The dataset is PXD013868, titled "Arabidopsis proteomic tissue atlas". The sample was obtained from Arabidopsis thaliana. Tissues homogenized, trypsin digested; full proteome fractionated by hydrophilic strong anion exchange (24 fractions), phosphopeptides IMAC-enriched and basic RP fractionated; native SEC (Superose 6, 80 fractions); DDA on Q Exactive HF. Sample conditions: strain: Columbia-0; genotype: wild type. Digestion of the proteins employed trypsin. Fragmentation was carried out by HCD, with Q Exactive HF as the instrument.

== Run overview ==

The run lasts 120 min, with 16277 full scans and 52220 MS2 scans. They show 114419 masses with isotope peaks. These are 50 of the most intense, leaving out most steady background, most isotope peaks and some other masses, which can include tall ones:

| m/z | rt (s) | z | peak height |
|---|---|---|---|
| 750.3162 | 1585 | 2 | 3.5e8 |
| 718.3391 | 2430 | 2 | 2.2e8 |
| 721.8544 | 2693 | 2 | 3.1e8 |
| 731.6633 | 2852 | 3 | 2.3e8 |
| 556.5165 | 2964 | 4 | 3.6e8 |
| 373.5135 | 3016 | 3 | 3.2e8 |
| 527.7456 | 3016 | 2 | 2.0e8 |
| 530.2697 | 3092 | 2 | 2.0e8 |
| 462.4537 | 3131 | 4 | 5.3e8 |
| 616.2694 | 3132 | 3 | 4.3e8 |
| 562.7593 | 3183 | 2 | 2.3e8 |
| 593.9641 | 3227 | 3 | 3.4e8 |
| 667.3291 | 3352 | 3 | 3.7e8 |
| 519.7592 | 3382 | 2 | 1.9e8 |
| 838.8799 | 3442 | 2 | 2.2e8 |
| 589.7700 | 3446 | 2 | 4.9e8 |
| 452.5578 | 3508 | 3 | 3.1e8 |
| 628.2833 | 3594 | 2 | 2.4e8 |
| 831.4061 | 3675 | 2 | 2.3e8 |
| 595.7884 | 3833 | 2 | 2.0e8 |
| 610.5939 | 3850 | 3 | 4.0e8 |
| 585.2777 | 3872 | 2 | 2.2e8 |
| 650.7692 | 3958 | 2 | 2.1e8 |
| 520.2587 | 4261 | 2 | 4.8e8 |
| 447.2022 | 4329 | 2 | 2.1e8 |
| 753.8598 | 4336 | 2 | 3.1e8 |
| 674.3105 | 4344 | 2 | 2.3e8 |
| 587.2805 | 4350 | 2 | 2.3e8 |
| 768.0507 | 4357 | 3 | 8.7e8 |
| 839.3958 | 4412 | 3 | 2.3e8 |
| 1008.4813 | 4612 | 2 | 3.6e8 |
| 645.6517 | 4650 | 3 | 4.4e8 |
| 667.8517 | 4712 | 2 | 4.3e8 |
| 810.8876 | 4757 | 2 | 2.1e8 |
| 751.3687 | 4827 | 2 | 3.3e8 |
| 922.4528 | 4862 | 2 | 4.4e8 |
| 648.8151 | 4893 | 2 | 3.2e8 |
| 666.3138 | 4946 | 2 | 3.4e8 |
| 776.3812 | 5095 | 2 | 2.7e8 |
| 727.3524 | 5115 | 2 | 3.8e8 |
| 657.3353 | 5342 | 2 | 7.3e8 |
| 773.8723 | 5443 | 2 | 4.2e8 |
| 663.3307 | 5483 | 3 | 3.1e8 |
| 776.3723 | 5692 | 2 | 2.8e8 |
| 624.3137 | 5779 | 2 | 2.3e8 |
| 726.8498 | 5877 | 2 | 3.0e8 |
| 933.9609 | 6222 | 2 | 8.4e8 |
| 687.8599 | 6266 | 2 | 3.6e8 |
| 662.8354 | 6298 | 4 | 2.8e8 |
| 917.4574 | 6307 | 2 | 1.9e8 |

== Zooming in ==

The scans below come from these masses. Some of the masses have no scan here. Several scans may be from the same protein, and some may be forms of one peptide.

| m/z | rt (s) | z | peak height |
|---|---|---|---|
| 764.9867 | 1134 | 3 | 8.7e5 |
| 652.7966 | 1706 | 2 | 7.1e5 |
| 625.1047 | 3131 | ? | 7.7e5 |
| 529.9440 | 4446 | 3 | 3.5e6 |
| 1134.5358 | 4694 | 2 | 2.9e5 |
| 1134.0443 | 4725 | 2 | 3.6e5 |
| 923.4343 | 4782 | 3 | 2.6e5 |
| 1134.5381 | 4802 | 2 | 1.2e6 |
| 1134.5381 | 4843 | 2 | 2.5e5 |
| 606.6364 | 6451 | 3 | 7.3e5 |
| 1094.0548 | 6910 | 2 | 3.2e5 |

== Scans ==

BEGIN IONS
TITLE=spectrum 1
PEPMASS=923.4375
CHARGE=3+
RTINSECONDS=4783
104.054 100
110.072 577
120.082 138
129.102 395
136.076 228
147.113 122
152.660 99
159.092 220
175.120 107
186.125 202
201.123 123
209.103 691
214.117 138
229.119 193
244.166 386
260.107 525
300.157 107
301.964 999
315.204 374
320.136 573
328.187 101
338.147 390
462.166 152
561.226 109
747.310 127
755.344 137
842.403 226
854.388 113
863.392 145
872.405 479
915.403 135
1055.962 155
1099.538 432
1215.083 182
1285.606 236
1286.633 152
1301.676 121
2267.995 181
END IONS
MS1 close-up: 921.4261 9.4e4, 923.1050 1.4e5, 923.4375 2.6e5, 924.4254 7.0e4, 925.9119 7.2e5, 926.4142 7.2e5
Ion assignments:
mz,ion
110.072,imm. H
120.082,imm. F
129.102,y(1)-H2O
147.113,y(1)
159.092,imm. W
209.103,b(2)
244.166,y(2)
315.204,y(3)
320.136,b(3)-H2O
338.147,b(3)
854.388,y(8)-H2O
863.392,b(8)
872.405,y(8)
1215.083,y(22)^2
Best match: HAEPDVDVVAANTFNWKPEDTDAPK isolated at M+2
Chance of being right: 75%
Also possible: HAEPDVDVVAAN(deam)TFNWKPEDTDAPK isolated at M+1, probability 10%; HAEPDVDVVAANTFN(deam)WKPEDTDAPK isolated at M+1, probability 5%
Source protein: Protein VASCULAR ASSOCIATED DEATH 1, chloroplastic (VAD1, F4HVW5)

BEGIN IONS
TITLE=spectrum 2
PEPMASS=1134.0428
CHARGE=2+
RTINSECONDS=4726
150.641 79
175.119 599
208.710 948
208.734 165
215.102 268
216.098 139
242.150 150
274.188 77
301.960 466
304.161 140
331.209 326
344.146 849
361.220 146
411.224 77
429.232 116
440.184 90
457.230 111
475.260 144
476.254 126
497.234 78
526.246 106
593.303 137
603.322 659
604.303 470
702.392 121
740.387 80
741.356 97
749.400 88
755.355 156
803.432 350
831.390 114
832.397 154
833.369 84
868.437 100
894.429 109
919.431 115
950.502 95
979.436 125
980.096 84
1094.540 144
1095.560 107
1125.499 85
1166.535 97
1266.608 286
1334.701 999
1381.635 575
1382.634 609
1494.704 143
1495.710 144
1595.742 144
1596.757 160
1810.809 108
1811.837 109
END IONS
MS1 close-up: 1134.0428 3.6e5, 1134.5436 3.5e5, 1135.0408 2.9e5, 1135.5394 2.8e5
Ion assignments:
mz,ion
175.119,y(1)
215.102,b(2)
216.098,int SQ
274.188,y(2)
344.146,b(3)
361.220,y(3)
429.232,a(4)
457.230,b(4)
475.260,y(4)
476.254,int FTVQ
526.246,b(5)-H2O
603.322,y(5)
702.392,y(6)
755.355,b(7)-H2O
803.432,y(7)
868.437,b(8)-H2O
950.502,y(8)
1266.608,y(11)
1381.635,y(12)
1382.634,y(12) M+1
1494.704,y(13)
1495.710,y(13) M+1
Best match: VDEISQTIDSDNFTVQNSVR
Chance of being right: 99%
Also possible: -
Source protein: Probable plastid-lipid-associated protein 2, chloroplastic (PAP2, O49629)

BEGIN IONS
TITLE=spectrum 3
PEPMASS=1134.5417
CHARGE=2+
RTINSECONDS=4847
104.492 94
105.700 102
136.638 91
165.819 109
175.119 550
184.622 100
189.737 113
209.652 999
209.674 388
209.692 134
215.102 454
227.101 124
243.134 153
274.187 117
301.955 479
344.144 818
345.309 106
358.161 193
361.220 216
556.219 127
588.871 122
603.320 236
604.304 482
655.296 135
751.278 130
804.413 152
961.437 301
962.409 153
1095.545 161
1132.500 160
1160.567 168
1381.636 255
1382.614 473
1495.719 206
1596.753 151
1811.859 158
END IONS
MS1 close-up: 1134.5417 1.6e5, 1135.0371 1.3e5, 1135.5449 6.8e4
Against scan 2, the neutral mass is about 1.00 Da heavier. Recurring here: that scan's b(2), b(3), y(1), y(2) and y(3). Moved by the same mass: that scan's y(7) to 804.413, y(12) to 1382.614, y(13) to 1495.719.
Ion assignments:
mz,ion
175.119,y(1)
215.102,b(2)
243.134,int EI
274.187,y(2)
344.144,b(3)
358.161,int DEI
361.220,y(3)
604.304,y(5)
655.296,b(6)-NH3
804.413,y(7)
1382.614,y(12)
1495.719,y(13)
1596.753,y(14)
1811.859,y(16)
Best match: VDEISQTIDSDNFTVQN(deam)SVR
Chance of being right: 85%
Also possible: VDEISQTIDSDNFTVQ(deam)NSVR, probability 10%
Source protein: Probable plastid-lipid-associated protein 2, chloroplastic (PAP2, O49629)

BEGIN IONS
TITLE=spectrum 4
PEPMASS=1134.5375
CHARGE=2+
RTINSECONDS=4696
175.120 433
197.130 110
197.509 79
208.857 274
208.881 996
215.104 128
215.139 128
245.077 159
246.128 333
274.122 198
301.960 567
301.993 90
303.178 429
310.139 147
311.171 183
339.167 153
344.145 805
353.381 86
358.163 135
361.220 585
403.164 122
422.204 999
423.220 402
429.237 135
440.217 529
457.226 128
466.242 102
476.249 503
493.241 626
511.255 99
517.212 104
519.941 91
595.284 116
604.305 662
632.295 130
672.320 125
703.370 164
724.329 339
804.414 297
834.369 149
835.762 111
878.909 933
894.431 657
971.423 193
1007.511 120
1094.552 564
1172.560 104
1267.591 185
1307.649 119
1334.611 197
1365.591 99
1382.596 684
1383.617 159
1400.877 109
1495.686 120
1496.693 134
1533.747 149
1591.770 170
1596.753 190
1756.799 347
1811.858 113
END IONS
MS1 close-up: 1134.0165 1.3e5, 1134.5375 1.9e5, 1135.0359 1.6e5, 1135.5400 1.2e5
Same precursor as scan 3, but 3 min earlier. Shared peaks include scan 3's y(1), y(3), y(5), y(7), y(12), y(13), y(14) and y(16).
Ion assignments:
mz,ion
175.120,y(1)
215.104,b(2)
344.145,b(3)
358.163,int DEI
361.220,y(3)
429.237,a(4)
457.226,b(4)
476.249,y(4)
604.305,y(5)
672.320,b(6)
703.370,y(6)
804.414,y(7)
1267.591,y(11)
1365.591,y(12)-NH3
1382.596,y(12)
1495.686,y(13)
1496.693,y(13) M+1
1596.753,y(14)
1811.858,y(16)
Best match: VDEISQTIDSDNFTVQN(deam)SVR
Chance of being right: 98%
Also possible: -
Source protein: Probable plastid-lipid-associated protein 2, chloroplastic (PAP2, O49629)

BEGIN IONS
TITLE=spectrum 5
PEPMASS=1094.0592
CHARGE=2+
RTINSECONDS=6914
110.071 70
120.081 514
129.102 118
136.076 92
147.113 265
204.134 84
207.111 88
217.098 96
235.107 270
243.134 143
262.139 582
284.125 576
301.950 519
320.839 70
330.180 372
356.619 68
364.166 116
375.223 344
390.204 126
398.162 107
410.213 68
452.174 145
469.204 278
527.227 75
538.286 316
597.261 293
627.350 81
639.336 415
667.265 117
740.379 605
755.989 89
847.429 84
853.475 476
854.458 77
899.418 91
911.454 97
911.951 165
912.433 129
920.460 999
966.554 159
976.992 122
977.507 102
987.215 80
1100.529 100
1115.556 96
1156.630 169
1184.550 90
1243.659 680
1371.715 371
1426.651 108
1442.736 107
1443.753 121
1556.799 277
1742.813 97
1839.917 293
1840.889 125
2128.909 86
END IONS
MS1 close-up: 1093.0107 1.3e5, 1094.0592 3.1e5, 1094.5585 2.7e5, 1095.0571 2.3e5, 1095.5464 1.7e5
Ion assignments:
mz,ion
120.081,imm. F
129.102,y(1)-H2O
136.076,imm. Y
147.113,y(1)
207.111,a(2)
217.098,b(2)-H2O
235.107,b(2)
262.139,y(2)
284.125,int PAD
330.180,b(3)-H2O
375.223,y(3)
469.204,int PADNA
538.286,y(4)
597.261,int PADNAQ
639.336,y(5)
740.379,y(6)
853.475,y(7)
911.454,y(16)-H2O^2
911.951,y(16)-NH3^2
920.460,y(16)^2
966.554,y(8)
976.992,y(17)^2
1156.630,y(9)
1243.659,y(10)
1371.715,y(11)
1442.736,y(12)
1556.799,y(13)
1839.917,y(16)
Best match: FSLPADNAQSW(kyn)LLTTYLDK
Chance of being right: 90%
Also possible: -
Source protein: Probable plastid-lipid-associated protein 2, chloroplastic (PAP2, O49629)

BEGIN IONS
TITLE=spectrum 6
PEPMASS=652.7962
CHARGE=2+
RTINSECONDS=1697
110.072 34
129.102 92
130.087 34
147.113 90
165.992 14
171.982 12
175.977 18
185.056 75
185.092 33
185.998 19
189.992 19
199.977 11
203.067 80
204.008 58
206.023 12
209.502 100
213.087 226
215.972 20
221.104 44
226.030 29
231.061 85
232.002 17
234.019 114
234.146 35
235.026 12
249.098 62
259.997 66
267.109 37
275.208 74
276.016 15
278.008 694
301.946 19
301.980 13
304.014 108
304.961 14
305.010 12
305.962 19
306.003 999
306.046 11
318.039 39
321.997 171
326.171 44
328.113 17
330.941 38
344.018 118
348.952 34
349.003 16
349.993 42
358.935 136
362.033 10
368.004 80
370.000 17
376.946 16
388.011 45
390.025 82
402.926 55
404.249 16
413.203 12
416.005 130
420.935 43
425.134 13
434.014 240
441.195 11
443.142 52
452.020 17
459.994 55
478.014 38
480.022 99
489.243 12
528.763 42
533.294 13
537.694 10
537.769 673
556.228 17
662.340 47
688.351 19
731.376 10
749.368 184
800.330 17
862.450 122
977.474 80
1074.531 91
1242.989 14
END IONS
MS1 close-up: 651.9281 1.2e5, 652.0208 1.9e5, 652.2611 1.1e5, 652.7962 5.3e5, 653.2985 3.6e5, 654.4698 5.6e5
Ion assignments:
mz,ion
129.102,y(1)-H2O
130.087,y(1)-NH3
147.113,y(1)
203.067,a(2)
231.061,b(2)
275.208,y(2)
326.171,int PDL
328.113,b(3)
404.249,y(3)
413.203,int PDLS
425.134,b(4)-H2O
441.195,int DPDL
443.142,b(4)
489.243,y(8)^2
528.763,y(9)-H2O^2
533.294,y(4)
537.769,y(9)^2
556.228,b(5)
662.340,y(5)
749.368,y(6)
862.450,y(7)
977.474,y(8)
1074.531,y(9)
Best match: DDPDLSEEEKK
Chance of being right: 99%
Also possible: -
Source protein: Ascorbate transporter, chloroplastic (PHT4;4, Q8GX78)

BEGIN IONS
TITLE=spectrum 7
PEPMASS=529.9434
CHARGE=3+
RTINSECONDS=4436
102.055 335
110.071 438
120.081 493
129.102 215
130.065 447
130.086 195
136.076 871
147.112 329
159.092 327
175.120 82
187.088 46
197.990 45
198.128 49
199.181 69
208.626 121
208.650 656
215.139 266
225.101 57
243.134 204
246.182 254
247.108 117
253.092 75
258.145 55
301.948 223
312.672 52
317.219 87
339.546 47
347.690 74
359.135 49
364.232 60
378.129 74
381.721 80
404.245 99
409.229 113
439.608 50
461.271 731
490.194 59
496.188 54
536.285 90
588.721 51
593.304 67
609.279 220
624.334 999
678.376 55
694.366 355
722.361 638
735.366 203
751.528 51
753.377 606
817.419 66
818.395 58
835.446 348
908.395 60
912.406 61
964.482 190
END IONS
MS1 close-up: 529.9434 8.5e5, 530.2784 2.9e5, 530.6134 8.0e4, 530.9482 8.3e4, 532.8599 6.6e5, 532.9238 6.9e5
Ion assignments:
mz,ion
102.055,imm. E
110.071,imm. H
129.102,y(1)-H2O
130.086,y(1)-NH3
136.076,imm. Y
147.112,y(1)
159.092,imm. W
199.181,a(2)
215.139,int LE-CO
243.134,int LE
246.182,y(2)
253.092,int HD
258.145,int SAV
312.672,y(6)^2
317.219,y(3)
359.135,int DGW
364.232,b(3)
404.245,y(4)
409.229,b(7)-H2O^2
461.271,y(5)
536.285,b(5)
624.334,y(6)
694.366,a(6)
722.361,b(6)
735.366,y(7)-H2O
753.377,y(7)
817.419,b(7)-H2O
835.446,b(7)
964.482,b(8)
Best match: LIHDGWLEYGSAVK
Chance of being right: 99%
Also possible: -
Source protein: Protein VASCULAR ASSOCIATED DEATH 1, chloroplastic (VAD1, F4HVW5)

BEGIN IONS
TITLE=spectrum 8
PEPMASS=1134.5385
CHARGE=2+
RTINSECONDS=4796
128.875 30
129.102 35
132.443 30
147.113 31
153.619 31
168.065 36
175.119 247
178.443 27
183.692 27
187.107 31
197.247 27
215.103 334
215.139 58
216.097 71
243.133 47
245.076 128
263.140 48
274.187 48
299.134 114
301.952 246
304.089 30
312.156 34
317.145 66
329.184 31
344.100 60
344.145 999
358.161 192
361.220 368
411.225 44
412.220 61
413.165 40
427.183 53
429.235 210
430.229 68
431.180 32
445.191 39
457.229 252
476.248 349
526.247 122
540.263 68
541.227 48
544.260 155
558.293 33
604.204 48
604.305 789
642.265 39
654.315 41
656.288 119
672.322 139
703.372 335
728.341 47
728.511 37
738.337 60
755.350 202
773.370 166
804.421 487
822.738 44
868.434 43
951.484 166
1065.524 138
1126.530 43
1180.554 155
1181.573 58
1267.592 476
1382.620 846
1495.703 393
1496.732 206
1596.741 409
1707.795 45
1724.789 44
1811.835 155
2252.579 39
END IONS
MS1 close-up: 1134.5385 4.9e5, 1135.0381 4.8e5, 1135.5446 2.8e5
Same precursor as scan 4, but 2 min later. The peaks in common include scan 4's y(5), y(6), y(7), y(11), y(12), y(13), y(14) and y(16).
Ion assignments:
mz,ion
175.119,y(1)
187.107,a(2)
215.103,b(2)
215.139,int TI
216.097,int SQ
243.133,int EI
245.076,int DE
274.187,y(2)
299.134,int SQT-H2O
317.145,int SQT
329.184,int ISQ
344.145,b(3)
358.161,int DEI
361.220,y(3)
429.235,a(4)
430.229,int ISQT
431.180,int IDSD
445.191,int DEIS
457.229,b(4)
476.248,y(4)
526.247,b(5)-H2O
544.260,b(5)
604.305,y(5)
654.315,b(6)-H2O
672.322,b(6)
703.372,y(6)
755.350,b(7)-H2O
773.370,b(7)
804.421,y(7)
868.434,b(8)-H2O
951.484,y(8)
1065.524,y(9)
1180.554,y(10)
1267.592,y(11)
1382.620,y(12)
1495.703,y(13)
1596.741,y(14)
1707.795,y(15)-NH3
1724.789,y(15)
1811.835,y(16)
Best match: VDEISQTIDSDNFTVQN(deam)SVR
Chance of being right: 99%
Also possible: -
Source protein: Probable plastid-lipid-associated protein 2, chloroplastic (PAP2, O49629)

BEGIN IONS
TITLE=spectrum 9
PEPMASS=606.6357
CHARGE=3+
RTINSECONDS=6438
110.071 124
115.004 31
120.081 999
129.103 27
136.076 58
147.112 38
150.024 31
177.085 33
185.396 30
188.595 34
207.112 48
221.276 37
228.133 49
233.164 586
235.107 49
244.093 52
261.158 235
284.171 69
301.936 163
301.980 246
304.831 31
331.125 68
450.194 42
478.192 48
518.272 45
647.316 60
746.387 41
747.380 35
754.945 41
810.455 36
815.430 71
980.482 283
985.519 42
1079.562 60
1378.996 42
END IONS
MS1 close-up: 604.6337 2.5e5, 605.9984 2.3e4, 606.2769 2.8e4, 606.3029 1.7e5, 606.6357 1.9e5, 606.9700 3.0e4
Ion assignments:
mz,ion
110.071,imm. H
120.081,imm. F
129.103,y(1)-H2O
147.112,y(1)
207.112,int FS-CO
228.133,int GAV
233.164,a(2)
235.107,int FS
244.093,int DGA
261.158,b(2)
284.171,y(2)
331.125,int SDGA
518.272,y(4)
647.316,y(5)
746.387,y(6)
980.482,y(8)
1079.562,y(9)
Best match: LFFSDGAVSFVESFHK isolated at M+1
Chance of being right: 99%
Also possible: -
Source protein: Protein VASCULAR ASSOCIATED DEATH 1, chloroplastic (VAD1, F4HVW5)

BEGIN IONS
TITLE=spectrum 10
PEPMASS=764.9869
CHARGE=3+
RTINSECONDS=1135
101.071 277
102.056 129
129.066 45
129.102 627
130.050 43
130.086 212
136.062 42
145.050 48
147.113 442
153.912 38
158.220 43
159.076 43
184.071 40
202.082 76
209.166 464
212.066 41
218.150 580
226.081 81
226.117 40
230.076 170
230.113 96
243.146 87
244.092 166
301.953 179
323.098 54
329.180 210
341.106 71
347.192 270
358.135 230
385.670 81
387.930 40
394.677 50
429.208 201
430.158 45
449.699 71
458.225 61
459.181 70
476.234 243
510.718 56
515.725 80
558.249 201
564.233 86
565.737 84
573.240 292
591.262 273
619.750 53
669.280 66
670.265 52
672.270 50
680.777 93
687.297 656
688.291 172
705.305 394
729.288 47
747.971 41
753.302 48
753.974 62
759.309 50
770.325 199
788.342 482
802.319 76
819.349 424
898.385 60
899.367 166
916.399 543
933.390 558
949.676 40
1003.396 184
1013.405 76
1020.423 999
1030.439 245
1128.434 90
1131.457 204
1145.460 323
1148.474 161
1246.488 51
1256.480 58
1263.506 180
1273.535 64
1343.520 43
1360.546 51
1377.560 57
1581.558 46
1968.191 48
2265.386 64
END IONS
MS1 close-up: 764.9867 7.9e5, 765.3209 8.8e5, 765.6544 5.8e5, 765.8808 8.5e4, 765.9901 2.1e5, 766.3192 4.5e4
Ion assignments:
mz,ion
101.071,imm. Q
102.056,imm. E
129.102,y(1)-H2O
130.086,y(1)-NH3
147.113,y(1)
184.071,int SN-H2O
202.082,int SN
218.150,y(2)
226.117,b(2)-NH3
230.076,int ND
230.113,int TQ
243.146,b(2)
244.092,int DQ
329.180,y(3)-H2O
347.192,y(3)
358.135,int QND
385.670,b(7)-H2O^2
394.677,b(7)^2
429.208,b(4)
430.158,int NGEE
449.699,b(8)-H2O^2
458.225,y(4)-H2O
459.181,int TQND
476.234,y(4)
510.718,y(9)^2
515.725,b(9)^2
558.249,b(5)
564.233,b(10)-H2O^2
565.737,y(10)-H2O^2
573.240,b(10)^2
591.262,y(5)
669.280,b(6)-H2O
670.265,b(6)-NH3
672.270,b(12)-NH3^2
680.777,b(12)^2
687.297,b(6)
705.305,y(6)
729.288,b(13)-NH3^2
753.302,y(13)^2
759.309,prec-NH3^3
770.325,b(7)-H2O
788.342,b(7)
802.319,y(7)-NH3
819.349,y(7)
898.385,b(8)-H2O
899.367,b(8)-NH3
916.399,b(8)
933.390,y(8)
1003.396,y(9)-NH3
1013.405,b(9)-NH3
1020.423,y(9)
1030.439,b(9)
1128.434,b(10)-NH3
1131.457,y(10)-NH3
1145.460,b(10)
1148.474,y(10)
1246.488,y(11)-NH3
1263.506,y(11)
1273.535,b(11)
1343.520,b(12)-NH3
1360.546,b(12)
1377.560,y(12)
Best match: KNGEEETQNDQSNNNDEEAK
Chance of being right: 99%
Also possible: -
Source protein: F20P5.28 protein (F20P5.28, O04546)

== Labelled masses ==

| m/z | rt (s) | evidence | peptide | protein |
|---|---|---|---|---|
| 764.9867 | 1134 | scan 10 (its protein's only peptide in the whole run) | KNGEEETQNDQSNNNDEEAK | F20P5.28 (rests on one peptide) |
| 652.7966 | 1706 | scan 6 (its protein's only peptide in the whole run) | DDPDLSEEEKK | PHT4;4 (rests on one peptide) |
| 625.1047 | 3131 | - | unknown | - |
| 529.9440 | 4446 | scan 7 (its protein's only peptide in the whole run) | LIHDGWLEYGSAVK | VAD1 (rests on one peptide) |
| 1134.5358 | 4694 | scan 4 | VDEISQTIDSDNFTVQN(deam)SVR | PAP2 |
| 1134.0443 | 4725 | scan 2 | VDEISQTIDSDNFTVQNSVR | PAP2 |
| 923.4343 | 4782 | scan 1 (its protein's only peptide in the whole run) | HAEPDVDVVAANTFNWKPEDTDAPK isolated at M+2 (uncertain) | VAD1 (rests on one peptide) |
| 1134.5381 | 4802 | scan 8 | VDEISQTIDSDNFTVQN(deam)SVR | PAP2 |
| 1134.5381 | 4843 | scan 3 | VDEISQTIDSDNFTVQN(deam)SVR (site uncertain) | PAP2 |
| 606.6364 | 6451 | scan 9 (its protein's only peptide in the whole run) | LFFSDGAVSFVESFHK isolated at M+1 | VAD1 (rests on one peptide) |
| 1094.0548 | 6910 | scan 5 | FSLPADNAQSW(kyn)LLTTYLDK | PAP2 |

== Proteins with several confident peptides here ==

- Scans 1, 7 and 9: 3 peptides of Protein VASCULAR ASSOCIATED DEATH 1, chloroplastic (VAD1, F4HVW5). These scans cover residues 168-181, 244-268 and 291-306 of its 598 residues.
- Scans 2, 3, 4, 5 and 8: 2 peptides of Probable plastid-lipid-associated protein 2, chloroplastic (PAP2, O49629). These scans cover residues 162-181 and 267-285 of its 310 residues.